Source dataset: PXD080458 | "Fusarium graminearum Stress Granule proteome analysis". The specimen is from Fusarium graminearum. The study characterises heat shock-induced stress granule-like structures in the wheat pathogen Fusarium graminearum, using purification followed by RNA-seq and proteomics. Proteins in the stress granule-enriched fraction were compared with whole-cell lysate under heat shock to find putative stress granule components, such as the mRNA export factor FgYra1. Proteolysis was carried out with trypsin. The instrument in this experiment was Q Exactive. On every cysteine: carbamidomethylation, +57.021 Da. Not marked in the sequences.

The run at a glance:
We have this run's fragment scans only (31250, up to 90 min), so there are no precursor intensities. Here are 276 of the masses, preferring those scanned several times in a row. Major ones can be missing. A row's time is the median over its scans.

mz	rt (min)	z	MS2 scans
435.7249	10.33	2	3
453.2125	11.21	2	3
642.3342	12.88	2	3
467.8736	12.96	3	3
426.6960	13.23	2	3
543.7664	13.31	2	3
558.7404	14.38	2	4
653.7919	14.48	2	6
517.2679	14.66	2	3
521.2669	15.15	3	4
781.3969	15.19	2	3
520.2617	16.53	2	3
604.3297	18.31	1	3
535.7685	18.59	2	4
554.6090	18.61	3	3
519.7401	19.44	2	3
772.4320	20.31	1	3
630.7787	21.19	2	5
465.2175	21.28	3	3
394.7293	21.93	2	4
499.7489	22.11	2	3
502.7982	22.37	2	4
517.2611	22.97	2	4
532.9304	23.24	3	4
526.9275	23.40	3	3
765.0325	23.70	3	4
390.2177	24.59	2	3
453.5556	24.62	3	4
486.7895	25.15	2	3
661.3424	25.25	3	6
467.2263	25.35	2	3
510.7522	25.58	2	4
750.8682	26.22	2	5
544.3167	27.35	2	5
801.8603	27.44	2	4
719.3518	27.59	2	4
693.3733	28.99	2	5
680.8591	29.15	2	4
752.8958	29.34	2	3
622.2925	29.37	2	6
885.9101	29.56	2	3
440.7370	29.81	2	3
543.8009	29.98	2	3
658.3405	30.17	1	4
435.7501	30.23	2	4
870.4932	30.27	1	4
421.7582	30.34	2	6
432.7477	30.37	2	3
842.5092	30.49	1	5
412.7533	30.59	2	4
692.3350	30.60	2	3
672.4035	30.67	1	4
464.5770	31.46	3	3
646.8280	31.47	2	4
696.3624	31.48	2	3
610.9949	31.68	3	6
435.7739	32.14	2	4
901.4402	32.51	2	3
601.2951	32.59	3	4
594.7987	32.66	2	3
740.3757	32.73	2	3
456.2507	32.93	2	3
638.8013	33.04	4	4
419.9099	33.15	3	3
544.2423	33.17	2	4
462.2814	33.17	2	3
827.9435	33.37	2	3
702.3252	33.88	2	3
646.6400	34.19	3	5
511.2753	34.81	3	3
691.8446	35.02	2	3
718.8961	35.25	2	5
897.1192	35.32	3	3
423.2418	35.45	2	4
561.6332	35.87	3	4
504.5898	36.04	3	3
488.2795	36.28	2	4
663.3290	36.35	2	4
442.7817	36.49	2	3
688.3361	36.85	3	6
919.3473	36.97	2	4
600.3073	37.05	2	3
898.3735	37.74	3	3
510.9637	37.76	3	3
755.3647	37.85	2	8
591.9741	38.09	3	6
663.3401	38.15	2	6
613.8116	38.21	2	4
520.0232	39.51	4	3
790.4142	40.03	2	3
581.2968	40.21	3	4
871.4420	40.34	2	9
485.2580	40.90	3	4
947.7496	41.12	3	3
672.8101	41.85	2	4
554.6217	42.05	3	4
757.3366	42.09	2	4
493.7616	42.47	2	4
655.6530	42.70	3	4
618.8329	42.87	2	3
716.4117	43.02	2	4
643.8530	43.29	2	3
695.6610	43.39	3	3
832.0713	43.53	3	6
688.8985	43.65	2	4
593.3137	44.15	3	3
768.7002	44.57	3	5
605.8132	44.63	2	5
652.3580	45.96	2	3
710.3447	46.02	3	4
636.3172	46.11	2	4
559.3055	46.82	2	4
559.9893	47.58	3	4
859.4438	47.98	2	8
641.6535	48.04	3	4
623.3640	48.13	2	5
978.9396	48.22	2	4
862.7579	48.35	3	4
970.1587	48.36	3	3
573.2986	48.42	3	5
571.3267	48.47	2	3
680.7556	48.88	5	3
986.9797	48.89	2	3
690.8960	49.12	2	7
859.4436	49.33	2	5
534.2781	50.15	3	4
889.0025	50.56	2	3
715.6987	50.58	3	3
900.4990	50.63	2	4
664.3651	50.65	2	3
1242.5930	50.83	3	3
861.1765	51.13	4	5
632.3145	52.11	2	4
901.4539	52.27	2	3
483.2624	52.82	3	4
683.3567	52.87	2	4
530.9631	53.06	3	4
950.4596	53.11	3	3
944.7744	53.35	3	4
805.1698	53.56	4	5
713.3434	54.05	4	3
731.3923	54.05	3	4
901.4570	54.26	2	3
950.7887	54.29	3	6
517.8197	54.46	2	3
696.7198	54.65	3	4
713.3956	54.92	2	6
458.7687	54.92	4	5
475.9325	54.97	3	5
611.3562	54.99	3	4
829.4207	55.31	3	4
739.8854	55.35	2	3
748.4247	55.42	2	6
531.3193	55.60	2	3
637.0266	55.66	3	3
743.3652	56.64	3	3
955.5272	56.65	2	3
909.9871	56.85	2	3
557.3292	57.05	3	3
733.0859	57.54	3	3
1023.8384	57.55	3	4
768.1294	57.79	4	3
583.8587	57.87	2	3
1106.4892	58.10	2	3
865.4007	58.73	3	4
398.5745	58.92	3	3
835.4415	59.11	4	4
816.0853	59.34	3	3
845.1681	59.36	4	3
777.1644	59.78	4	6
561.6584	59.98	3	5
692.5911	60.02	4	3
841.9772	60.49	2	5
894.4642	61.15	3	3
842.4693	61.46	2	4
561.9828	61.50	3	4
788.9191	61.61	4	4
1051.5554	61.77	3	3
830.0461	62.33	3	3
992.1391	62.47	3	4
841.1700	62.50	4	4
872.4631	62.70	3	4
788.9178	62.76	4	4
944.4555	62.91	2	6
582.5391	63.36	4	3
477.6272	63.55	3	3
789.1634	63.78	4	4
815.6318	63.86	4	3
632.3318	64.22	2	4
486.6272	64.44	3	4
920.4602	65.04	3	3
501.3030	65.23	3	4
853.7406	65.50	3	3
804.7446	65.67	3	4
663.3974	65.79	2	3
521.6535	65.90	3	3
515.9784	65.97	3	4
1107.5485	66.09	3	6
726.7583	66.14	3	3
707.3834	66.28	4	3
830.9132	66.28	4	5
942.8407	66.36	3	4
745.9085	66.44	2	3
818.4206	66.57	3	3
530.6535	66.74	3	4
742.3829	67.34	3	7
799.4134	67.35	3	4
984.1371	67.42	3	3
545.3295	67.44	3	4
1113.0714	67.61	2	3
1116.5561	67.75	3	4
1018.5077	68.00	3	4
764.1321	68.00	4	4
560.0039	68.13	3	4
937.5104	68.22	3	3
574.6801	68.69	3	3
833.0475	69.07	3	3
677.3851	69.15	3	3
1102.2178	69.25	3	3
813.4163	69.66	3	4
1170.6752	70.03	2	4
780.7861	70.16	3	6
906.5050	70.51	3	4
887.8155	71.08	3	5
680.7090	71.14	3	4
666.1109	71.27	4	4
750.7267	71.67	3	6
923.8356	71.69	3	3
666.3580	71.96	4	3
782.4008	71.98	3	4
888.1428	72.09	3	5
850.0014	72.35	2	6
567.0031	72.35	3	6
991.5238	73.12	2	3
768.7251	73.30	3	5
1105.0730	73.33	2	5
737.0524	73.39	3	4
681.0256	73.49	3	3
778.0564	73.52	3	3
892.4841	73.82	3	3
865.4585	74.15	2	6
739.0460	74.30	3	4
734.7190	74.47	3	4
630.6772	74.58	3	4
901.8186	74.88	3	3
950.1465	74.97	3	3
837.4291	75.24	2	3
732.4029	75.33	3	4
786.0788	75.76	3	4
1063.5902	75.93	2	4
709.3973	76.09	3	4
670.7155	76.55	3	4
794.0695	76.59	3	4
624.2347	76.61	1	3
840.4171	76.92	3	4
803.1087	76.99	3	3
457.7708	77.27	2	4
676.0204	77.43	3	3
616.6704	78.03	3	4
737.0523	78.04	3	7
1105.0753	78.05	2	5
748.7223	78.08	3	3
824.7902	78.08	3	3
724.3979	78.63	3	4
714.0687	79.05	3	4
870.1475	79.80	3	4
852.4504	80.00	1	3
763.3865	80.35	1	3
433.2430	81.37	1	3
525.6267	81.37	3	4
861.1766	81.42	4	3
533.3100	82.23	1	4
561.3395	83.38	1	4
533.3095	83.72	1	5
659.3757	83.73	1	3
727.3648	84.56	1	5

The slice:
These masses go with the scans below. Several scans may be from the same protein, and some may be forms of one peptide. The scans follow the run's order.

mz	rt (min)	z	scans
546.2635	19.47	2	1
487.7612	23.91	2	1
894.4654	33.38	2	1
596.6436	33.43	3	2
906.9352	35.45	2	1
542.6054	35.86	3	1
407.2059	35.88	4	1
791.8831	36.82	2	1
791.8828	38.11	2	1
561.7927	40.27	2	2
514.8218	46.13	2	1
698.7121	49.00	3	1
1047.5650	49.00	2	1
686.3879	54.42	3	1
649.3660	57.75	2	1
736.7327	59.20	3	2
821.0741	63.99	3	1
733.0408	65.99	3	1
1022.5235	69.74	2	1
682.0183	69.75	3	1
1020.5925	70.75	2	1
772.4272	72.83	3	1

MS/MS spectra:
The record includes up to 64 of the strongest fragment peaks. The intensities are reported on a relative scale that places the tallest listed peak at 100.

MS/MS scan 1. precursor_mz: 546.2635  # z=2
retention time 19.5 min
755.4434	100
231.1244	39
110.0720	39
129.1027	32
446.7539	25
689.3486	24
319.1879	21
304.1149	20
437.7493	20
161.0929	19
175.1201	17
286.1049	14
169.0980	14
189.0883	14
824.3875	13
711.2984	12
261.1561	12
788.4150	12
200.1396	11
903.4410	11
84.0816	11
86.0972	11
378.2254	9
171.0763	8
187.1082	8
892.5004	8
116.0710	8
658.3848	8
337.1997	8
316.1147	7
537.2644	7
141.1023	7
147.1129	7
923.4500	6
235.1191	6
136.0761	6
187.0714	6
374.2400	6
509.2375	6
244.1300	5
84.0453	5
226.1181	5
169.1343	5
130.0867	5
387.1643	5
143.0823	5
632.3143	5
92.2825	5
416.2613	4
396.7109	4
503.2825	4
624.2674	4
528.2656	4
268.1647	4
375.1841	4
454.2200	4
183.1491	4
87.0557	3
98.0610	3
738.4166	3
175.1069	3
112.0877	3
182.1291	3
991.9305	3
Potential peptides:
- TSDVGEELNK (almost certain, 99%)
Fragment assignments: {"84.0453": "imm(E-H2O)", "84.0816": "imm(K-NH3)", "86.0972": "imm(L/I)", "87.0557": "imm(N)", "129.1027": "y1-H2O+", "130.0867": "y1-NH3+", "147.1129": "y1+", "161.0929": "a2+", "171.0763": "b2-H2O+", "189.0883": "b2+", "244.1300": "y2-NH3+", "261.1561": "y2+", "286.1049": "b3-H2O+", "304.1149": "b3+", "316.1147": "int GEE", "374.2400": "y3+", "503.2825": "y4+", "537.2644": "parent-H2O++", "689.3486": "y6+", "788.4150": "y7+", "903.4410": "y8+"}

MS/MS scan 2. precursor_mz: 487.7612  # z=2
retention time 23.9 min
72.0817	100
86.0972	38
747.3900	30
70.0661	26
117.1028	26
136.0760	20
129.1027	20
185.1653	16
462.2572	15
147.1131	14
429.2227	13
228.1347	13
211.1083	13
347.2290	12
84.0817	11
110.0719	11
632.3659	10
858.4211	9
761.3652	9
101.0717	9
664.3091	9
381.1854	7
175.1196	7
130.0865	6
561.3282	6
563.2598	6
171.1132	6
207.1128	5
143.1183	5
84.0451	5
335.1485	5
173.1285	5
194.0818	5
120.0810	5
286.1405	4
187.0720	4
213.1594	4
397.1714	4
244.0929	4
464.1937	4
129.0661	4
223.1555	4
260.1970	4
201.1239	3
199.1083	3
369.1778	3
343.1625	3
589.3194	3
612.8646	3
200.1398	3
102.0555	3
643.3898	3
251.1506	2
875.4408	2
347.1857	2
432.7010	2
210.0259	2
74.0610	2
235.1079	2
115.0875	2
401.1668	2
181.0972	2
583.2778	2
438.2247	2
Potential peptides:
- VQDAVDSLK (almost certain, 99%)
Fragment assignments: {"72.0817": "imm(V)", "84.0451": "imm(Q-NH3)", "84.0817": "imm(K-NH3)", "86.0972": "imm(L/I)", "101.0717": "imm(Q)", "129.1027": "y1-H2O+", "130.0865": "y1-NH3+", "143.1183": "int AV-CO", "147.1131": "y1+", "171.1132": "int AV", "173.1285": "int SL-CO", "187.0720": "int DA", "200.1398": "a2+", "201.1239": "int SL", "211.1083": "b2-NH3+", "228.1347": "b2+", "244.0929": "int QD", "260.1970": "y2+", "286.1405": "int DAV", "343.1625": "b3+", "347.2290": "y3+", "397.1714": "b4-NH3+", "401.1668": "int DAVD", "429.2227": "y8-H2O++", "438.2247": "y8++", "462.2572": "y4+", "561.3282": "y5+", "632.3659": "y6+", "747.3900": "y7+", "858.4211": "y8-NH3+", "875.4408": "y8+"}

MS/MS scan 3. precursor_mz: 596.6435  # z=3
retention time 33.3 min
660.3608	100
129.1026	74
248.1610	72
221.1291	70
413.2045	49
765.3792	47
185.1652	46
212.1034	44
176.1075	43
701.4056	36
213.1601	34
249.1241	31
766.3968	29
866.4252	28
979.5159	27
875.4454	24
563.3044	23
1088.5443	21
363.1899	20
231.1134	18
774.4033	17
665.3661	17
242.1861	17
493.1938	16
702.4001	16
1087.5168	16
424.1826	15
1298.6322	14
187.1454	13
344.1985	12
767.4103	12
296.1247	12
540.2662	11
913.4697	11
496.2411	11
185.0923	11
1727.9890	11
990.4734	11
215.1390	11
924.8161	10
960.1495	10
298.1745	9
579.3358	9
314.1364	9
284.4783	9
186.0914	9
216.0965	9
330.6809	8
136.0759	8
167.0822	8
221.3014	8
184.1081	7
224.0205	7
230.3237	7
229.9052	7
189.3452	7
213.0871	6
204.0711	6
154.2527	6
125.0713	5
Potential peptides:
- FTLKPNPDTNPSLDTK (almost certain, 99%)
Fragment assignments: {"129.1026": "y1-H2O+", "221.1291": "a2+", "231.1134": "b2-H2O+", "248.1610": "y2+", "249.1241": "b2+", "296.1247": "int PDT-H2O", "298.1745": "int PSL", "314.1364": "int PDT", "330.6809": "y6++", "344.1985": "b3-H2O+", "363.1899": "y3+", "413.2045": "int PSLD", "424.1826": "int PNPD", "563.3044": "y5+", "660.3608": "y6+", "701.4056": "b6+", "774.4033": "y7+", "875.4454": "y8+", "913.4697": "b8+", "990.4734": "y9+", "1087.5168": "y10+", "1298.6322": "y12+"}

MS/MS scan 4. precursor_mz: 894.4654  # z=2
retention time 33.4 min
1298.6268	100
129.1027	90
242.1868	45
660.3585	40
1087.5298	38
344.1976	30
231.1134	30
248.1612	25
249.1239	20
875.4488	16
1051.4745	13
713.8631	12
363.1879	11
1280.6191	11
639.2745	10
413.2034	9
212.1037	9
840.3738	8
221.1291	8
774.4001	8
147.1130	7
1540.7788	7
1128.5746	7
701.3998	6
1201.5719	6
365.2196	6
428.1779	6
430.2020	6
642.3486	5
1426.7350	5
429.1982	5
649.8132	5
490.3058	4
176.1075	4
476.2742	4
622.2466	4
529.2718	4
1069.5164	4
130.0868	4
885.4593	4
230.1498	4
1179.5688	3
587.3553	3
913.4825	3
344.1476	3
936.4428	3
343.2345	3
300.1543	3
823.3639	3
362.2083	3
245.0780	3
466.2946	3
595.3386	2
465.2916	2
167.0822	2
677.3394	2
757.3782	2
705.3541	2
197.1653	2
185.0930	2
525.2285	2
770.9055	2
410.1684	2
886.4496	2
The same neutral mass as scan 3, in a different charge state and at about the same time. The peaks in common include scan 3's b8+, y2+, y3+, y6+, y7+, y8+, y10+ and y12+.
Potential peptides:
- FTLKPNPDTNPSLDTK (almost certain, 99%)
Fragment assignments: {"129.1027": "y1-H2O+", "130.0868": "y1-NH3+", "147.1130": "y1+", "167.0822": "int PS-H2O", "185.0930": "int PS", "212.1037": "int PN", "221.1291": "a2+", "230.1498": "y2-H2O+", "231.1134": "b2-H2O+", "242.1868": "int LK", "248.1612": "y2+", "249.1239": "b2+", "343.2345": "int TLK", "344.1976": "b3-H2O+", "362.2083": "b3+", "363.1879": "y3+", "413.2034": "int PSLD", "428.1779": "int NPDT", "476.2742": "y4+", "490.3058": "b4+", "525.2285": "int PNPDT", "587.3553": "b5+", "639.2745": "int PNPDTN", "642.3486": "y6-H2O+", "649.8132": "y12++", "660.3585": "y6+", "701.3998": "b6+", "705.3541": "y13-NH3++", "713.8631": "y13++", "757.3782": "y7-NH3+", "774.4001": "y7+", "875.4488": "y8+", "885.4593": "parent-H2O++", "913.4825": "b8+", "1069.5164": "y10-H2O+", "1087.5298": "y10+", "1128.5746": "b10+", "1201.5719": "y11+", "1280.6191": "y12-H2O+", "1298.6268": "y12+", "1540.7788": "b14+"}

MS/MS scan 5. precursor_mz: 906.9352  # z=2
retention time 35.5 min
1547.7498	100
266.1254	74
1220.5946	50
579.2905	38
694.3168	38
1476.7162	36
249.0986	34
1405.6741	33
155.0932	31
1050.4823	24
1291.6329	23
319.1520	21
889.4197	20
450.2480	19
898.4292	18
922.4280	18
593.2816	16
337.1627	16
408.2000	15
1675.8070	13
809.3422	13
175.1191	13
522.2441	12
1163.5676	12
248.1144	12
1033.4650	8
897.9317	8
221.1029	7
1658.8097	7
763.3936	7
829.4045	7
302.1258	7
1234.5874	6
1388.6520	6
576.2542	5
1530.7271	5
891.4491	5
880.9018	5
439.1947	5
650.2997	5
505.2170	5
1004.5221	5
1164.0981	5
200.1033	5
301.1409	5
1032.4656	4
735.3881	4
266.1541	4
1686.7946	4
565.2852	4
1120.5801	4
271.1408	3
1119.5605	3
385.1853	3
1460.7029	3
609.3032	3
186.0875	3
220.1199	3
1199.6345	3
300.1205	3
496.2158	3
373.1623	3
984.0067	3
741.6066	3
Potential peptides:
- HQAANAGIQLDDEGFAR (almost certain, 99%)
Fragment assignments: {"175.1191": "y1+", "186.0875": "int AN", "200.1033": "int QA", "248.1144": "b2-H2O+", "249.0986": "b2-NH3+", "266.1254": "b2+", "271.1408": "int QAA", "319.1520": "b3-H2O+", "337.1627": "b3+", "385.1853": "int QAAN", "408.2000": "b4+", "450.2480": "y4+", "505.2170": "b5-NH3+", "522.2441": "b5+", "565.2852": "a6+", "576.2542": "b6-NH3+", "579.2905": "y5+", "593.2816": "b6+", "650.2997": "b7+", "694.3168": "y6+", "735.3881": "a8+", "763.3936": "b8+", "809.3422": "y7+", "829.4045": "y16-H2O++", "891.4491": "b9+", "897.9317": "parent-H2O++", "898.4292": "parent-NH3++", "922.4280": "y8+", "1004.5221": "b10+", "1032.4656": "y9-H2O+", "1033.4650": "y9-NH3+", "1050.4823": "y9+", "1119.5605": "b11+", "1163.5676": "y10+", "1220.5946": "y11+", "1234.5874": "b12+", "1291.6329": "y12+", "1388.6520": "y13-NH3+", "1405.6741": "y13+", "1476.7162": "y14+", "1530.7271": "y15-NH3+", "1547.7498": "y15+", "1675.8070": "y16+"}

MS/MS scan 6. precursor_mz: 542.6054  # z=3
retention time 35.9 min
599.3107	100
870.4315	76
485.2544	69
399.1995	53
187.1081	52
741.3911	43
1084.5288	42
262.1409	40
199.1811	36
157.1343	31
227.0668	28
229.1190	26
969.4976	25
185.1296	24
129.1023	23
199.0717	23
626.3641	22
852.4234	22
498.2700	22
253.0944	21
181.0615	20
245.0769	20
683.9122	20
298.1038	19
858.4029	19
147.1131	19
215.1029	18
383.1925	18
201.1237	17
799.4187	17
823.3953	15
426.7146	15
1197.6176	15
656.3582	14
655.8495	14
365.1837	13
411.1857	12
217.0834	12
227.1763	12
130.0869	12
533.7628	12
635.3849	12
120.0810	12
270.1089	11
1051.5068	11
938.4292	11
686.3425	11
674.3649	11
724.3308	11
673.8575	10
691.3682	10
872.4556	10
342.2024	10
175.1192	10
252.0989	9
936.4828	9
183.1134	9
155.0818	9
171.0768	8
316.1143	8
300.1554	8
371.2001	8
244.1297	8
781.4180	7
Potential peptides:
- EDALLDVEDKVHDK (almost certain, 99%)
Fragment assignments: {"129.1023": "y1-H2O+", "130.0869": "y1-NH3+", "147.1131": "y1+", "157.1343": "int AL-CO", "185.1296": "int AL", "187.1081": "int DV-CO", "199.1811": "int LL-CO", "201.1237": "int LD-CO", "215.1029": "int DV", "217.0834": "a2+", "227.0668": "b2-H2O+", "227.1763": "int LL", "229.1190": "int LD", "244.1297": "y2-H2O+", "245.0769": "b2+", "253.0944": "int HD", "262.1409": "y2+", "298.1038": "b3-H2O+", "300.1554": "int DAL", "316.1143": "b3+", "342.2024": "int LLD", "371.2001": "y6++", "399.1995": "y3+", "411.1857": "b4-H2O+", "426.7146": "y7-H2O++", "485.2544": "y8++", "498.2700": "y4+", "533.7628": "y9-H2O++", "599.3107": "y10++", "626.3641": "y5+", "655.8495": "y11++", "691.3682": "y12++", "741.3911": "y6+", "852.4234": "y7-H2O+", "870.4315": "y7+", "969.4976": "y8+", "1084.5288": "y9+", "1197.6176": "y10+"}

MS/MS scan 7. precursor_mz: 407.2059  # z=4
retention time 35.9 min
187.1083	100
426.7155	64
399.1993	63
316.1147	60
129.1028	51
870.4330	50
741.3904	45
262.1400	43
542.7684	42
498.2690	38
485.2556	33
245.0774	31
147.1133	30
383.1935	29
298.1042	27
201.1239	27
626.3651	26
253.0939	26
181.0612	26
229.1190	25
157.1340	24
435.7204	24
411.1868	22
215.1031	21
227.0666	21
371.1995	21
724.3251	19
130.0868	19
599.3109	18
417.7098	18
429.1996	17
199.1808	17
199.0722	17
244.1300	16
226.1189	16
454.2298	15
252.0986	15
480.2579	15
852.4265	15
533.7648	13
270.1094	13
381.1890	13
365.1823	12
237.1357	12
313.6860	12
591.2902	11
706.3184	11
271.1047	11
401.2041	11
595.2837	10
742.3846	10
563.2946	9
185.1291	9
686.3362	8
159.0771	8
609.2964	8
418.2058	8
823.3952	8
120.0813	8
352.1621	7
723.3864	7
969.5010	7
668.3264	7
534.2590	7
Same neutral mass as scan 6, at another charge and at about the same time. The peaks in common include scan 6's y4+, y5+, y6+, y6++, y7+, y8+, y8++ and y10++.
Potential peptides:
- EDALLDVEDKVHDK (almost certain, 99%)
Fragment assignments: {"129.1028": "y1-H2O+", "130.0868": "y1-NH3+", "147.1133": "y1+", "157.1340": "int AL-CO", "185.1291": "int AL", "187.1083": "int DV-CO", "201.1239": "int LD-CO", "215.1031": "int DV", "227.0666": "b2-H2O+", "229.1190": "int LD", "237.1357": "int VH", "244.1300": "y2-H2O+", "245.0774": "b2+", "253.0939": "int HD", "262.1400": "y2+", "298.1042": "b3-H2O+", "313.6860": "y5++", "316.1147": "b3+", "352.1621": "int VHD", "371.1995": "y6++", "381.1890": "y3-H2O+", "399.1993": "y3+", "401.2041": "a4+", "411.1868": "b4-H2O+", "426.7155": "y7-H2O++", "429.1996": "b4+", "435.7204": "y7++", "480.2579": "y4-H2O+", "485.2556": "y8++", "498.2690": "y4+", "533.7648": "y9-H2O++", "534.2590": "y9-NH3++", "542.7684": "y9++", "599.3109": "y10++", "626.3651": "y5+", "723.3864": "y6-H2O+", "741.3904": "y6+", "852.4265": "y7-H2O+", "870.4330": "y7+", "969.5010": "y8+"}

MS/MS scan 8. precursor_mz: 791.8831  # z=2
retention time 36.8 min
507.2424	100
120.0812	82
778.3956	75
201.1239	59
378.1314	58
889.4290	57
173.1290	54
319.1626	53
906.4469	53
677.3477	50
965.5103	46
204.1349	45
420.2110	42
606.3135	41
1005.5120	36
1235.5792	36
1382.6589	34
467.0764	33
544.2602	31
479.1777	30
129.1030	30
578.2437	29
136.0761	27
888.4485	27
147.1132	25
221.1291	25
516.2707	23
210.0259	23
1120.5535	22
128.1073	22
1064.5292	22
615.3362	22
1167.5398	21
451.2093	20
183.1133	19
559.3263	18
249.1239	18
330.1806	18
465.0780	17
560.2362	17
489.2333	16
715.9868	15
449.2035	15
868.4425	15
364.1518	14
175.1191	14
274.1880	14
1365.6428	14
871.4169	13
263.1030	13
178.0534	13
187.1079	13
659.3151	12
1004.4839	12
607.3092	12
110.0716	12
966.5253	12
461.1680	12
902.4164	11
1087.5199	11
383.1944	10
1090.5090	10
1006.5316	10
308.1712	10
Potential peptides:
- VTFDDVQTAVSTDGK (almost certain, 99%)
Fragment assignments: {"120.0812": "imm(F)", "129.1030": "y1-H2O+", "147.1132": "y1+", "173.1290": "a2+", "183.1133": "b2-H2O+", "187.1079": "y2-NH3+", "201.1239": "b2+", "204.1349": "y2+", "221.1291": "int TF-CO", "249.1239": "int TF", "263.1030": "int FD", "319.1626": "y3+", "330.1806": "b3-H2O+", "364.1518": "int TFD", "378.1314": "int FDD", "420.2110": "y4+", "479.1777": "int TFDD", "489.2333": "y5-H2O+", "507.2424": "y5+", "560.2362": "b5-H2O+", "578.2437": "b5+", "606.3135": "y6+", "677.3477": "y7+", "778.3956": "y8+", "888.4485": "y9-H2O+", "889.4290": "y9-NH3+", "906.4469": "y9+", "1120.5535": "y11+", "1235.5792": "y12+", "1382.6589": "y13+"}
Probable second peptide in the scan: HGHIAVCGSVSVYNSDEPMALK (3+), giving b5+ 516.2707, y5+ 559.3263, b6+ 615.3362, y10+ 1167.5398

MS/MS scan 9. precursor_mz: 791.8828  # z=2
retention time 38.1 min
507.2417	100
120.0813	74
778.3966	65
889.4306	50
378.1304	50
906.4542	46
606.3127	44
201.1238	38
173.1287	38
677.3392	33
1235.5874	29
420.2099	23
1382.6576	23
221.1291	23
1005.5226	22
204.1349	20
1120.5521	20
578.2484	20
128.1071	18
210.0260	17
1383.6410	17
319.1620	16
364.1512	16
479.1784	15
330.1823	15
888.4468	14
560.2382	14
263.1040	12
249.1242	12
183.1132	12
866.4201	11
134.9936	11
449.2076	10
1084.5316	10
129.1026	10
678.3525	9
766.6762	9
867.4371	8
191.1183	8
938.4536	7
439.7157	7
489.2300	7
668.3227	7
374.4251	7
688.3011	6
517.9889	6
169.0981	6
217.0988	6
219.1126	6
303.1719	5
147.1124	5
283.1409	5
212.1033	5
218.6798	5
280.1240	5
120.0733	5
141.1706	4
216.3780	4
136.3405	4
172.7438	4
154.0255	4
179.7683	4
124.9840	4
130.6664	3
The same precursor as scan 8. The peaks in common include that scan's y4+, y5+, y6+, y8+, y9+, y11+, y12+ and y13+.
Potential peptides:
- VTFDDVQTAVSTDGK (almost certain, 99%)
Fragment assignments: {"120.0813": "imm(F)", "129.1026": "y1-H2O+", "147.1124": "y1+", "173.1287": "a2+", "183.1132": "b2-H2O+", "201.1238": "b2+", "204.1349": "y2+", "221.1291": "int TF-CO", "249.1242": "int TF", "263.1040": "int FD", "319.1620": "y3+", "330.1823": "b3-H2O+", "364.1512": "int TFD", "378.1304": "int FDD", "420.2099": "y4+", "479.1784": "int TFDD", "489.2300": "y5-H2O+", "507.2417": "y5+", "560.2382": "b5-H2O+", "578.2484": "b5+", "606.3127": "y6+", "778.3966": "y8+", "888.4468": "y9-H2O+", "889.4306": "y9-NH3+", "906.4542": "y9+", "1005.5226": "y10+", "1120.5521": "y11+", "1235.5874": "y12+", "1382.6576": "y13+"}

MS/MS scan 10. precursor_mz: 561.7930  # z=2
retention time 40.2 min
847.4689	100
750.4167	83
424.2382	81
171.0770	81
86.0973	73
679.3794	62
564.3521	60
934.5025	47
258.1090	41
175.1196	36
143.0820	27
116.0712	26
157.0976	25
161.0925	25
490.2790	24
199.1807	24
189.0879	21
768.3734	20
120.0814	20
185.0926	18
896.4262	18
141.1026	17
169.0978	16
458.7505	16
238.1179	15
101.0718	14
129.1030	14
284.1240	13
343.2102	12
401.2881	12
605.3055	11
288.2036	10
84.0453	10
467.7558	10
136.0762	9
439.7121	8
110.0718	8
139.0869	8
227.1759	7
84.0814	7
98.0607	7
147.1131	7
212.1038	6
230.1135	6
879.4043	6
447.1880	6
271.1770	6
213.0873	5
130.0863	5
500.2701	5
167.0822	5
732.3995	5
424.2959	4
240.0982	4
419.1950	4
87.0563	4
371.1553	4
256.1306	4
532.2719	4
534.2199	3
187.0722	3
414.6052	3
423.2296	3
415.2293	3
Potential peptides:
- STSPADYLIR (almost certain, 99%)
Fragment assignments: {"86.0973": "imm(L/I)", "136.0762": "imm(Y)", "141.1026": "int PA-CO", "157.0976": "int SP-CO", "161.0925": "a2+", "167.0822": "int SP-H2O", "169.0978": "int PA", "171.0770": "b2-H2O+", "175.1196": "y1+", "185.0926": "int SP", "187.0722": "int AD", "189.0879": "b2+", "199.1807": "int LI-CO", "227.1759": "int LI", "238.1179": "int SPA-H2O", "256.1306": "int SPA", "258.1090": "b3-H2O+", "271.1770": "y2-NH3+", "284.1240": "int PAD", "288.2036": "y2+", "371.1553": "int SPAD", "401.2881": "y3+", "415.2293": "y7-H2O++", "424.2382": "y7++", "447.1880": "int PADY", "458.7505": "y8-H2O++", "467.7558": "y8++", "564.3521": "y4+", "679.3794": "y5+", "732.3995": "y6-H2O+", "750.4167": "y6+", "847.4689": "y7+", "934.5025": "y8+"}

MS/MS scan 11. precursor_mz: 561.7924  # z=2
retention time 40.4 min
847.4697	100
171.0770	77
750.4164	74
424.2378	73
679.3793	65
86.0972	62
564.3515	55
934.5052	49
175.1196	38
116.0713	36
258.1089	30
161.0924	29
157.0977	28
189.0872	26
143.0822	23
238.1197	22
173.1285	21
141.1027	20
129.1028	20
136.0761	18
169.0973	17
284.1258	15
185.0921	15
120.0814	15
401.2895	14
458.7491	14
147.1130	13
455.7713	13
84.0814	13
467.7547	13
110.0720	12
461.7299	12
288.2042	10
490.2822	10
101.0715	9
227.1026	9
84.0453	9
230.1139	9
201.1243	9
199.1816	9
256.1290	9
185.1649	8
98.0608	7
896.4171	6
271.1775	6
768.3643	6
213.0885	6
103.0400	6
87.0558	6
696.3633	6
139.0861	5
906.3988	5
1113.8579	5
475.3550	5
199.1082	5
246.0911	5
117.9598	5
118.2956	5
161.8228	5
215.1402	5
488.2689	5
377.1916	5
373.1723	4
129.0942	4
The same precursor as scan 10 and at about the same time. Shared peaks include scan 10's y3+, y4+, y5+, y6+, y7+, y7++, y8+ and y8++.
Potential peptides:
- STSPADYLIR (almost certain, 99%)
Fragment assignments: {"86.0972": "imm(L/I)", "136.0761": "imm(Y)", "141.1027": "int PA-CO", "157.0977": "int SP-CO", "161.0924": "a2+", "169.0973": "int PA", "171.0770": "b2-H2O+", "175.1196": "y1+", "185.0921": "int SP", "189.0872": "b2+", "238.1197": "int SPA-H2O", "256.1290": "int SPA", "258.1089": "b3-H2O+", "271.1775": "y2-NH3+", "284.1258": "int PAD", "288.2042": "y2+", "373.1723": "b4+", "401.2895": "y3+", "424.2378": "y7++", "458.7491": "y8-H2O++", "467.7547": "y8++", "564.3515": "y4+", "679.3793": "y5+", "750.4164": "y6+", "847.4697": "y7+", "934.5052": "y8+"}

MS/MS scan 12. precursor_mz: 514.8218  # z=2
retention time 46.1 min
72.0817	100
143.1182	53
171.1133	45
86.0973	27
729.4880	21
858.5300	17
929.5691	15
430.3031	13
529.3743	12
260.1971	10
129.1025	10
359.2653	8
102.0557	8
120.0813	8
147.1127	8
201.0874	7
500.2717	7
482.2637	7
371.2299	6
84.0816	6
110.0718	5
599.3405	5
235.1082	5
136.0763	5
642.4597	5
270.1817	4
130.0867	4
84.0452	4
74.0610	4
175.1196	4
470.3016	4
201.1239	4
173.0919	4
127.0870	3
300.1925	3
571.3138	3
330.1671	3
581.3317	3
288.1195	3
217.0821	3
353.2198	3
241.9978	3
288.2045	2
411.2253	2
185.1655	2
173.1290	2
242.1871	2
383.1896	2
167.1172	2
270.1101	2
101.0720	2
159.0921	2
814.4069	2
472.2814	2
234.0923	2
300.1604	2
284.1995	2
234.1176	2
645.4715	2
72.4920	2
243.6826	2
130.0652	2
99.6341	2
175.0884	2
Potential peptides:
- VAESLVAVLK (almost certain, 99%)
Fragment assignments: {"72.0817": "imm(V)", "84.0452": "imm(E-H2O)", "84.0816": "imm(K-NH3)", "86.0973": "imm(L/I)", "102.0557": "imm(E)", "129.1025": "y1-H2O+", "130.0867": "y1-NH3+", "143.1182": "a2+", "147.1127": "y1+", "171.1133": "b2+", "173.0919": "int AE-CO", "173.1290": "int SL-CO", "201.0874": "int AE", "201.1239": "int SL", "217.0821": "int ES", "242.1871": "y2-H2O+", "260.1971": "y2+", "270.1101": "int AES-H2O", "270.1817": "int VAV", "284.1995": "int LVA", "288.1195": "int AES", "300.1925": "int SLV", "330.1671": "int ESL", "359.2653": "y3+", "371.2299": "int SLVA", "430.3031": "y4+", "482.2637": "b5-H2O+", "500.2717": "b5+", "529.3743": "y5+", "581.3317": "b6-H2O+", "599.3405": "b6+", "642.4597": "y6+", "729.4880": "y7+", "858.5300": "y8+", "929.5691": "y9+"}

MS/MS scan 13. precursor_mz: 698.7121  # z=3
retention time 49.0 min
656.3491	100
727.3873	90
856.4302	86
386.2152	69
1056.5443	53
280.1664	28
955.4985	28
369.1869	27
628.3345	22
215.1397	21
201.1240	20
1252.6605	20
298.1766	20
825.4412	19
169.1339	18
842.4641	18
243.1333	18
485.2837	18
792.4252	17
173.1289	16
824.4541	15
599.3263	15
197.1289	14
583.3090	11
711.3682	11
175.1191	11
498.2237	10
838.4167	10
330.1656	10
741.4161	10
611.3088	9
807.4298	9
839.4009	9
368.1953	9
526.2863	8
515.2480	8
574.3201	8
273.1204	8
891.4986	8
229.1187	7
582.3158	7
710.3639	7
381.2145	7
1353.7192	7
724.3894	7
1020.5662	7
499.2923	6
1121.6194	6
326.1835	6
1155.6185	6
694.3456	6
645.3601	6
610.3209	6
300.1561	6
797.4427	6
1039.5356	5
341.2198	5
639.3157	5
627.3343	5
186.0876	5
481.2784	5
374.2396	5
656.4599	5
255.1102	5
Potential peptides:
- LESANLLTPVTVEAGNVPNR (almost certain, 99%)
Fragment assignments: {"169.1339": "int PV-CO", "173.1289": "int VT-CO", "175.1191": "y1+", "197.1289": "int PV", "201.1240": "int VT", "215.1397": "a2+", "229.1187": "int VE", "243.1333": "b2+", "255.1102": "int SAN-H2O", "273.1204": "int SAN", "280.1664": "int TPV-H2O", "298.1766": "int TPV", "300.1561": "int VEA", "330.1656": "b3+", "341.2198": "int NLL", "368.1953": "int GNVP", "369.1869": "y3-NH3+", "386.2152": "y3+", "485.2837": "y4+", "498.2237": "b5-NH3+", "515.2480": "b5+", "526.2863": "int PVTVE", "599.3263": "y5+", "610.3209": "b6-H2O+", "611.3088": "b6-NH3+", "628.3345": "b6+", "639.3157": "y6-NH3+", "656.3491": "y6+", "710.3639": "y7-NH3+", "724.3894": "b7-NH3+", "727.3873": "y7+", "741.4161": "b7+", "824.4541": "b8-H2O+", "825.4412": "b8-NH3+", "838.4167": "y8-H2O+", "839.4009": "y8-NH3+", "842.4641": "b8+", "856.4302": "y8+", "955.4985": "y9+", "1020.5662": "b10-H2O+", "1056.5443": "y10+", "1121.6194": "b11-H2O+", "1155.6185": "y11+", "1252.6605": "y12+", "1353.7192": "y13+"}
Probable second peptide in the scan: ANCIDSTAPAAEVFAAEVQK (3+), giving b2+ 186.0876, y3+ 374.2396, y5+ 574.3201, y6+ 645.3601, y7+ 792.4252, y8+ 891.4986

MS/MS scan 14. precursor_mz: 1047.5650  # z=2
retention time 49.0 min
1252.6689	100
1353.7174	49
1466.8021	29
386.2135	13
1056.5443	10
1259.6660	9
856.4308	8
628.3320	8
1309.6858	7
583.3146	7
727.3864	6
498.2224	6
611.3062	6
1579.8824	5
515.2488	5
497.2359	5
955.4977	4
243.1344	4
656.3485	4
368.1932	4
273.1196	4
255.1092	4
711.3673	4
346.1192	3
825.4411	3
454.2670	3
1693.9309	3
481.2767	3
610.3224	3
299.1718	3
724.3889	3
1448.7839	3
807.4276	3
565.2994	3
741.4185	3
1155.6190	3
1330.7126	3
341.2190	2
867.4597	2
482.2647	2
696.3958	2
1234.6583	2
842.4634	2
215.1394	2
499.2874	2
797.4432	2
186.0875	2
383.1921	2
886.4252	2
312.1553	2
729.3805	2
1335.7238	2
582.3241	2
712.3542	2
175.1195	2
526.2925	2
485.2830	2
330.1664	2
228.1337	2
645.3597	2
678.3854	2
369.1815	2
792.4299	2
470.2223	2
The same neutral mass as scan 13, in a different charge state and at about the same time. The peaks in common include that scan's y6+, y7+, y8+, y9+, y10+, y11+, y12+ and y13+.
Potential peptides:
- LESANLLTPVTVEAGNVPNR (almost certain, 99%)
Fragment assignments: {"175.1195": "y1+", "215.1394": "a2+", "228.1337": "int NL", "243.1344": "b2+", "255.1092": "int SAN-H2O", "273.1196": "int SAN", "299.1718": "int ANL", "312.1553": "b3-H2O+", "330.1664": "b3+", "341.2190": "int NLL", "368.1932": "int GNVP", "383.1921": "b4-H2O+", "386.2135": "y3+", "485.2830": "y4+", "497.2359": "b5-H2O+", "498.2224": "b5-NH3+", "515.2488": "b5+", "526.2925": "int PVTVE", "610.3224": "b6-H2O+", "611.3062": "b6-NH3+", "628.3320": "b6+", "656.3485": "y6+", "724.3889": "b7-NH3+", "727.3864": "y7+", "741.4185": "b7+", "825.4411": "b8-NH3+", "842.4634": "b8+", "856.4308": "y8+", "955.4977": "y9+", "1056.5443": "y10+", "1155.6190": "y11+", "1234.6583": "y12-H2O+", "1252.6689": "y12+", "1353.7174": "y13+", "1448.7839": "y14-H2O+", "1466.8021": "y14+", "1579.8824": "y15+", "1693.9309": "y16+"}
Probable second peptide in the scan: ANCIDSTAPAAEVFAAEVQK (2+), giving b2+ 186.0875, b3+ 346.1192, y6+ 645.3597, y7+ 792.4299, y12+ 1259.6660, y13+ 1330.7126

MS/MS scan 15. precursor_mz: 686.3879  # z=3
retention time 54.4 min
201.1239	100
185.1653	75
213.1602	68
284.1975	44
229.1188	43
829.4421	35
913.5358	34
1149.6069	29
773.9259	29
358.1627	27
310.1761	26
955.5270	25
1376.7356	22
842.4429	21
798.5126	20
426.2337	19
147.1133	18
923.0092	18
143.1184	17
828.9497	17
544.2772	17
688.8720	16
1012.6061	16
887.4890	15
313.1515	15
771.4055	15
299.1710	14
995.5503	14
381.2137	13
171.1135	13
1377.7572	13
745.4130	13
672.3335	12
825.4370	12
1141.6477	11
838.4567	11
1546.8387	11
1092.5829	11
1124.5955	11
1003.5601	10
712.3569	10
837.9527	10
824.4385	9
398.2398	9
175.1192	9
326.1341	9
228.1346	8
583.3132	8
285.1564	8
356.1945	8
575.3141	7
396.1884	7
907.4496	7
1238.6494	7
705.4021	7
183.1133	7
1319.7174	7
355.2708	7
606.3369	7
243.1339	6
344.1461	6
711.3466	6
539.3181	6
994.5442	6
Potential peptides:
- IVAVQGLGGLGHLAVQYAYK (almost certain, 99%)
Fragment assignments: {"143.1184": "int VA-CO", "147.1133": "y1+", "171.1135": "int VA", "185.1653": "a2+", "213.1602": "b2+", "228.1346": "int VQ", "284.1975": "b3+", "285.1564": "int VQG", "299.1710": "int AVQ", "310.1761": "y2+", "356.1945": "int AVQG", "381.2137": "y3+", "398.2398": "int VAVQ", "544.2772": "y4+", "672.3335": "y5+", "688.8720": "y13++", "745.4130": "y14++", "771.4055": "y6+", "773.9259": "y15++", "829.4421": "y16-NH3++", "837.9527": "y16++", "838.4567": "y16++ M+1", "842.4429": "y7+", "887.4890": "y17++", "923.0092": "y18++", "955.5270": "y8+", "1092.5829": "y9+", "1149.6069": "y10+", "1319.7174": "y12+", "1376.7356": "y13+", "1546.8387": "y15+"}

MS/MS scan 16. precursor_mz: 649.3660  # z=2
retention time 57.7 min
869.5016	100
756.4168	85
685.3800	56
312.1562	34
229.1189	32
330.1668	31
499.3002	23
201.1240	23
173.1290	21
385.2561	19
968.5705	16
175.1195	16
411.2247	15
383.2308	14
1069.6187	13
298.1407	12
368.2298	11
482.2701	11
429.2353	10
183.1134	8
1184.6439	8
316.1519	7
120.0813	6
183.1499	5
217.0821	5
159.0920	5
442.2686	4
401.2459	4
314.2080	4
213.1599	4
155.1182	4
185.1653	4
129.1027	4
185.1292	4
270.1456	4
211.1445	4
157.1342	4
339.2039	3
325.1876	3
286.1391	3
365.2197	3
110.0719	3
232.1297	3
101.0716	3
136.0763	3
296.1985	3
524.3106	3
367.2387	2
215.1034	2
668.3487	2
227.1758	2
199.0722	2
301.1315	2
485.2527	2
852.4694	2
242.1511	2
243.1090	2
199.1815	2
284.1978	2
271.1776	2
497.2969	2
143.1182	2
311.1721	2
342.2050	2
Potential peptides:
- LDTVLAWNPLR (almost certain, 99%)
Fragment assignments: {"157.1342": "int LA-CO", "159.0920": "imm(W)", "175.1195": "y1+", "183.1499": "int PL-CO", "185.1292": "int LA", "185.1653": "int VL-CO", "199.0722": "int DT-H2O", "201.1240": "a2+", "211.1445": "int PL", "213.1599": "int VL", "217.0821": "int DT", "229.1189": "b2+", "271.1776": "y2-NH3+", "284.1978": "int VLA", "296.1985": "int TVL-H2O", "298.1407": "int DTV-H2O", "301.1315": "int WN", "312.1562": "b3-H2O+", "314.2080": "int TVL", "316.1519": "int DTV", "325.1876": "int NPL", "330.1668": "b3+", "368.2298": "y3-NH3+", "385.2561": "y3+", "411.2247": "b4-H2O+", "429.2353": "b4+", "482.2701": "y4-NH3+", "485.2527": "int LAWN", "499.3002": "y4+", "524.3106": "b5-H2O+", "668.3487": "y5-NH3+", "685.3800": "y5+", "756.4168": "y6+", "852.4694": "y7-NH3+", "869.5016": "y7+", "968.5705": "y8+", "1069.6187": "y9+", "1184.6439": "y10+"}

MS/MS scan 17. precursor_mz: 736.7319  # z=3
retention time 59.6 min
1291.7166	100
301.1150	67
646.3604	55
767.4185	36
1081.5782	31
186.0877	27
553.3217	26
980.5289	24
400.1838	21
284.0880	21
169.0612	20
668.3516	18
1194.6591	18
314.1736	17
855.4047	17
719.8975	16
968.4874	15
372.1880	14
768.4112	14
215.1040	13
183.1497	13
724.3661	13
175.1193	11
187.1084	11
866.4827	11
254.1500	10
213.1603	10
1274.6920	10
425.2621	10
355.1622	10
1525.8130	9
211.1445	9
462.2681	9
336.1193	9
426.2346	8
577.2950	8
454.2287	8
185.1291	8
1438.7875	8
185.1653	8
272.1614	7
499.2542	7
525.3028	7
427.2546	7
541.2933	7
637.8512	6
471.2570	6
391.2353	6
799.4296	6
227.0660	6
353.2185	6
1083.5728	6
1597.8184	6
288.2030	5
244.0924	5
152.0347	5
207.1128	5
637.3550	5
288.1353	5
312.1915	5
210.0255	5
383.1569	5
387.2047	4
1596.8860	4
Potential peptides:
- GQDVVIASFPLTNVVDQHLR (almost certain, 99%)
Fragment assignments: {"169.0612": "b2-NH3+", "175.1193": "y1+", "183.1497": "int PL-CO", "185.1291": "int IA", "185.1653": "int VI-CO", "186.0877": "b2+", "187.1084": "int DV-CO", "211.1445": "int PL", "213.1603": "int VI", "215.1040": "int DV", "244.0924": "int QD", "254.1500": "int IAS-H2O", "272.1614": "int IAS", "284.0880": "b3-NH3+", "288.2030": "y2+", "301.1150": "b3+", "312.1915": "int PLT", "314.1736": "int DVV", "372.1880": "a4+", "383.1569": "b4-NH3+", "400.1838": "b4+", "425.2621": "y3+", "426.2346": "int PLTN", "427.2546": "int DVVI", "471.2570": "a5+", "499.2542": "b5+", "525.3028": "int PLTNV", "541.2933": "y9++", "553.3217": "y4+", "637.3550": "y11-H2O++", "637.8512": "y11-NH3++", "646.3604": "y11++", "668.3516": "y5+", "719.8975": "y12++", "767.4185": "y6+", "866.4827": "y7+", "980.5289": "y8+", "1081.5782": "y9+", "1194.6591": "y10+", "1274.6920": "y11-NH3+", "1291.7166": "y11+", "1438.7875": "y12+", "1525.8130": "y13+"}

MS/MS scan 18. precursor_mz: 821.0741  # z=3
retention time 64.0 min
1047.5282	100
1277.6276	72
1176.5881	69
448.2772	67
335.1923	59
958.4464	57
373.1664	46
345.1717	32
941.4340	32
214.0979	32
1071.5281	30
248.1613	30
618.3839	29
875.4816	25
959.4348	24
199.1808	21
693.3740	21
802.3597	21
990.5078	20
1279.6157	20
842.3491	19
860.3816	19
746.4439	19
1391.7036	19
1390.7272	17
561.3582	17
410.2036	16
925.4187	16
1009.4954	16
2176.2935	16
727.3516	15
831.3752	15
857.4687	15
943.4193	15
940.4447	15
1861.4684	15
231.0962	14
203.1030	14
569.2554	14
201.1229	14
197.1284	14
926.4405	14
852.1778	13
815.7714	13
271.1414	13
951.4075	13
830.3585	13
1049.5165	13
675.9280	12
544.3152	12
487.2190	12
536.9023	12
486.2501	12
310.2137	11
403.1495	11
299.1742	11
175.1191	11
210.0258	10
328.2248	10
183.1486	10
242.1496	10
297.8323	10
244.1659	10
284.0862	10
Potential peptides:
- WWLSDNGVLLTEGDEQGILSTK (highly likely, 90%)
Fragment assignments: {"201.1229": "int LS", "203.1030": "int TE-CO", "231.0962": "int TE", "248.1613": "y2+", "271.1414": "int NGV", "299.1742": "int QGI", "310.2137": "int LLT-H2O", "328.2248": "int LLT", "335.1923": "y3+", "345.1717": "a2+", "373.1664": "b2+", "403.1495": "int TEGD", "448.2772": "y4+", "486.2501": "b3+", "561.3582": "y5+", "618.3839": "y6+", "746.4439": "y7+", "802.3597": "b6+", "842.3491": "b7-NH3+", "857.4687": "y8-H2O+", "875.4816": "y8+", "940.4447": "b8-H2O+", "958.4464": "b8+", "990.5078": "y9+", "1047.5282": "y10+", "1071.5281": "b9+", "1176.5881": "y11+", "1277.6276": "y12+", "1390.7272": "y13+"}

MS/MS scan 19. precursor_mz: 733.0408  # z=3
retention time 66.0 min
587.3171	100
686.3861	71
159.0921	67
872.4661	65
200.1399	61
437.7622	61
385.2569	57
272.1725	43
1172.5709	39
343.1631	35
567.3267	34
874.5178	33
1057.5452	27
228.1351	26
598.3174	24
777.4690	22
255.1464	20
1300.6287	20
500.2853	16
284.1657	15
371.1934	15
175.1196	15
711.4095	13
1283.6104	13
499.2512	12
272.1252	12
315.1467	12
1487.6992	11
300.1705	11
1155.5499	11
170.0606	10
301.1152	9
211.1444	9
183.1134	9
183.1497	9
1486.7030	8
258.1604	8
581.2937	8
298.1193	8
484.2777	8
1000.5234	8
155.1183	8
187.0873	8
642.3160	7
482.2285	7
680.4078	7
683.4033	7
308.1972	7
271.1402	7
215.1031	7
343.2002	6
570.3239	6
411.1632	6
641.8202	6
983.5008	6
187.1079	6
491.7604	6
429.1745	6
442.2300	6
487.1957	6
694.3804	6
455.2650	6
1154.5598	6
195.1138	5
Potential peptides:
- NIDVGVLWQDGQWVSDLPR (almost certain, 99%)
Fragment assignments: {"159.0921": "imm(W)", "175.1196": "y1+", "183.1497": "int LP-CO", "187.1079": "int VS", "200.1399": "a2+", "211.1444": "int LP", "215.1031": "int DV", "228.1351": "b2+", "255.1464": "y2-NH3+", "272.1252": "int DVG", "272.1725": "y2+", "300.1705": "int LW", "301.1152": "int QDG", "315.1467": "int WQ", "343.1631": "b3+", "371.1934": "int DVGV", "385.2569": "y3+", "429.1745": "int QDGQ", "442.2300": "b4+", "482.2285": "b5-NH3+", "487.1957": "int WQDG", "491.7604": "y8-H2O++", "499.2512": "b5+", "500.2853": "y4+", "570.3239": "a6+", "581.2937": "b6-NH3+", "587.3171": "y5+", "598.3174": "b6+", "641.8202": "y11-H2O++", "642.3160": "y11-H2O++ M+1", "686.3861": "y6+", "694.3804": "b7-NH3+", "711.4095": "b7+", "872.4661": "y7+", "983.5008": "y8-NH3+", "1000.5234": "y8+", "1057.5452": "y9+", "1154.5598": "y10-H2O+", "1155.5499": "y10-NH3+", "1172.5709": "y10+", "1283.6104": "y11-NH3+", "1300.6287": "y11+", "1486.7030": "y12+", "1487.6992": "y12+ M+1"}

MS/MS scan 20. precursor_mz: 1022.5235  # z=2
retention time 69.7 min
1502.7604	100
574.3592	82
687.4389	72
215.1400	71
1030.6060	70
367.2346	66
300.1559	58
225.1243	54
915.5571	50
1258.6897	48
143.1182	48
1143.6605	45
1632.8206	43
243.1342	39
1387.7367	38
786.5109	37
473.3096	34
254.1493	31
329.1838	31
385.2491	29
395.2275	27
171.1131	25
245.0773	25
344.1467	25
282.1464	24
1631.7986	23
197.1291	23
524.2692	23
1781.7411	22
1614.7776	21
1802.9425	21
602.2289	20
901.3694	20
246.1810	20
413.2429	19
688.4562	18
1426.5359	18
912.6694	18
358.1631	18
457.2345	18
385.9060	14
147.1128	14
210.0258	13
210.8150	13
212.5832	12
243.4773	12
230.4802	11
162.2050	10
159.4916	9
Potential peptides:
- ELGLEDEDLDEVITNIVK (almost certain, 99%)
Fragment assignments: {"143.1182": "int LG-CO", "147.1128": "y1+", "171.1131": "int LG", "215.1400": "a2+", "225.1243": "b2-H2O+", "243.1342": "b2+", "245.0773": "int ED", "246.1810": "y2+", "282.1464": "b3-H2O+", "300.1559": "b3+", "329.1838": "int ITN", "344.1467": "int DLD", "358.1631": "int LED", "395.2275": "b4-H2O+", "413.2429": "b4+", "473.3096": "y4+", "524.2692": "b5-H2O+", "574.3592": "y5+", "687.4389": "y6+", "786.5109": "y7+", "901.3694": "b8+", "915.5571": "y8+", "1143.6605": "y10+", "1258.6897": "y11+", "1387.7367": "y12+", "1502.7604": "y13+", "1614.7776": "y14-NH3+", "1631.7986": "y14+"}

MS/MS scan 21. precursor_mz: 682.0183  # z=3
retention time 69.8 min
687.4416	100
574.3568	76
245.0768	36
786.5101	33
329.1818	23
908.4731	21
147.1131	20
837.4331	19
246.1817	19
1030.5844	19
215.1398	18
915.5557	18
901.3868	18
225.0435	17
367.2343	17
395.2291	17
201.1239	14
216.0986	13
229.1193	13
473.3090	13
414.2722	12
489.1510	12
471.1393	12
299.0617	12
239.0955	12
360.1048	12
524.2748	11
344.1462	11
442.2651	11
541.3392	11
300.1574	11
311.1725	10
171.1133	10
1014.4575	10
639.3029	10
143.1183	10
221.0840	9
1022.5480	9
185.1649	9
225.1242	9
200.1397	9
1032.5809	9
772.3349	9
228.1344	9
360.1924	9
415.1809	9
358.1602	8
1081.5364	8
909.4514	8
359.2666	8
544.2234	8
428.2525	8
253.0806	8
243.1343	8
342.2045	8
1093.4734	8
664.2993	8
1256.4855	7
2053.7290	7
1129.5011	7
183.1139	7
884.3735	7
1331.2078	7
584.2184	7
The same neutral mass as scan 20, in a different charge state and at about the same time. The peaks in common include that scan's b8+, y1+, y2+, y4+, y5+, y6+, y7+ and y8+.
Potential peptides:
- ELGLEDEDLDEVITNIVK (almost certain, 99%)
Fragment assignments: {"143.1183": "int LG-CO", "147.1131": "y1+", "171.1133": "int LG", "200.1397": "int NI-CO", "201.1239": "int DL-CO", "215.1398": "a2+", "216.0986": "int TN", "225.1242": "b2-H2O+", "228.1344": "int NI", "229.1193": "int DL", "243.1343": "b2+", "245.0768": "int ED", "246.1817": "y2+", "300.1574": "b3+", "311.1725": "int ITN-H2O", "329.1818": "int ITN", "342.2045": "int EVI", "344.1462": "int DLD", "358.1602": "int LED", "359.2666": "y3+", "360.1048": "int DED", "395.2291": "b4-H2O+", "415.1809": "int GLED", "428.2525": "int VITN", "442.2651": "int ITNI", "473.3090": "y4+", "489.1510": "int EDED", "524.2748": "b5-H2O+", "574.3568": "y5+", "639.3029": "b6-H2O+", "687.4416": "y6+", "786.5101": "y7+", "901.3868": "b8+", "915.5557": "y8+", "1014.4575": "b9+", "1030.5844": "y9+", "1129.5011": "b10+"}

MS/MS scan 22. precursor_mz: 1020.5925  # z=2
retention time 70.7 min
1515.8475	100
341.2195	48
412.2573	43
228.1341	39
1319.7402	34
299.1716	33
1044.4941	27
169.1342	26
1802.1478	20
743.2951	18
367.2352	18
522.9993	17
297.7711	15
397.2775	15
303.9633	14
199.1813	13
Potential peptides:
- LLNLAPVGGAEFDTVALVLK (about even, 60%)
Fragment assignments: {"199.1813": "a2+", "228.1341": "int LN", "299.1716": "int NLA", "341.2195": "b3+", "412.2573": "int LNLA", "1319.7402": "y13+", "1515.8475": "y15+"}

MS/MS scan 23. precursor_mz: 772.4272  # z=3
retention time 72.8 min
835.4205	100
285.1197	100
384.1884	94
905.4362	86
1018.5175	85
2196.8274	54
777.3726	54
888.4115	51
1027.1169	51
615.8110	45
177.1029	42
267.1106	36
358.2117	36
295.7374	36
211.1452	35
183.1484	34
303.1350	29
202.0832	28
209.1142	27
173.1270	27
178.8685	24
Potential peptides:
- NSTVVIVPLFNIIQSNVESNK (highly likely, 90%)
Fragment assignments: {"183.1484": "int PL-CO", "202.0832": "b2+", "211.1452": "int PL", "285.1197": "b3-H2O+", "303.1350": "b3+", "358.2117": "int PLF", "384.1884": "b4-H2O+", "777.3726": "y7+", "888.4115": "y8-NH3+", "905.4362": "y8+", "1018.5175": "y9+"}

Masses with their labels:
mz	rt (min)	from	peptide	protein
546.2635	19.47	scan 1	TSDVGEELNK	Enoyl reductase (ER) domain-containing protein (A0A2H3GJD2)
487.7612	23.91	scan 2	VQDAVDSLK	Enoyl reductase (ER) domain-containing protein (A0A2H3GJD2)
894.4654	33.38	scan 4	FTLKPNPDTNPSLDTK	2'-phosphotransferase (A0A4E9ECV8)
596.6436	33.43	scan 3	FTLKPNPDTNPSLDTK	2'-phosphotransferase (A0A4E9ECV8)
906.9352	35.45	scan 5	HQAANAGIQLDDEGFAR	2'-phosphotransferase (A0A4E9ECV8)
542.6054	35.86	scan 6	EDALLDVEDKVHDK	2'-phosphotransferase (A0A4E9ECV8)
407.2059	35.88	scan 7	EDALLDVEDKVHDK	2'-phosphotransferase (A0A4E9ECV8)
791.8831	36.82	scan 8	VTFDDVQTAVSTDGK	2'-phosphotransferase (A0A4E9ECV8)
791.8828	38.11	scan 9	VTFDDVQTAVSTDGK	2'-phosphotransferase (A0A4E9ECV8)
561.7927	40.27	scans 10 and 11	STSPADYLIR	2'-phosphotransferase (A0A4E9ECV8)
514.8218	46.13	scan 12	VAESLVAVLK	NmrA-like domain-containing protein (A0A4U9EYA7)
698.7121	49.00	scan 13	LESANLLTPVTVEAGNVPNR	2'-phosphotransferase (A0A4E9ECV8)
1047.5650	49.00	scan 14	LESANLLTPVTVEAGNVPNR	2'-phosphotransferase (A0A4E9ECV8)
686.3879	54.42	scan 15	IVAVQGLGGLGHLAVQYAYK	Enoyl reductase (ER) domain-containing protein (A0A2H3GJD2)
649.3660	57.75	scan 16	LDTVLAWNPLR	2'-phosphotransferase (A0A4E9ECV8)
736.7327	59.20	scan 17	GQDVVIASFPLTNVVDQHLR	NmrA-like domain-containing protein (A0A4U9EYA7)
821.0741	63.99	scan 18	WWLSDNGVLLTEGDEQGILSTK	2'-phosphotransferase (A0A4E9ECV8)
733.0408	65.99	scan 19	NIDVGVLWQDGQWVSDLPR	2'-phosphotransferase (A0A4E9ECV8)
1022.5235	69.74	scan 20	ELGLEDEDLDEVITNIVK	NmrA-like domain-containing protein (A0A4U9EYA7)
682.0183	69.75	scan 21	ELGLEDEDLDEVITNIVK	NmrA-like domain-containing protein (A0A4U9EYA7)
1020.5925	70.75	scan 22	LLNLAPVGGAEFDTVALVLK (uncertain)	Enoyl reductase (ER) domain-containing protein (A0A2H3GJD2), if the peptide is right
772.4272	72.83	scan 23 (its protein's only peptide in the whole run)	NSTVVIVPLFNIIQSNVESNK	iorf472 (rests on one peptide)

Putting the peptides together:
- Scans 1, 2 and 15: 3 peptides of Enoyl reductase (ER) domain-containing protein (MDCFG202_LOCUS358424, A0A2H3GJD2, Gibberella zeae). These scans cover residues 172-191, 222-231 and 319-327 of its 340 residues. Scan 22 may belong here too.
- Scans 3, 4, 5, 6, 7, 8, 9, 10, 11, 13, 14, 16, 18 and 19: 9 peptides of 2'-phosphotransferase (FUG_LOCUS245012, A0A4E9ECV8, Gibberella zeae). These scans cover residues 1229-1242, 1277-1304, 1308-1322, 1325-1350, 1359-1378, 1442-1463 and 1472-1490 of its 1511 residues.
- Scans 12, 17, 20 and 21: 3 peptides of NmrA-like domain-containing protein (MDCFG202_LOCUS185378, A0A4U9EYA7, Gibberella zeae). These scans cover residues 69-88, 190-199 and 285-302 of its 321 residues.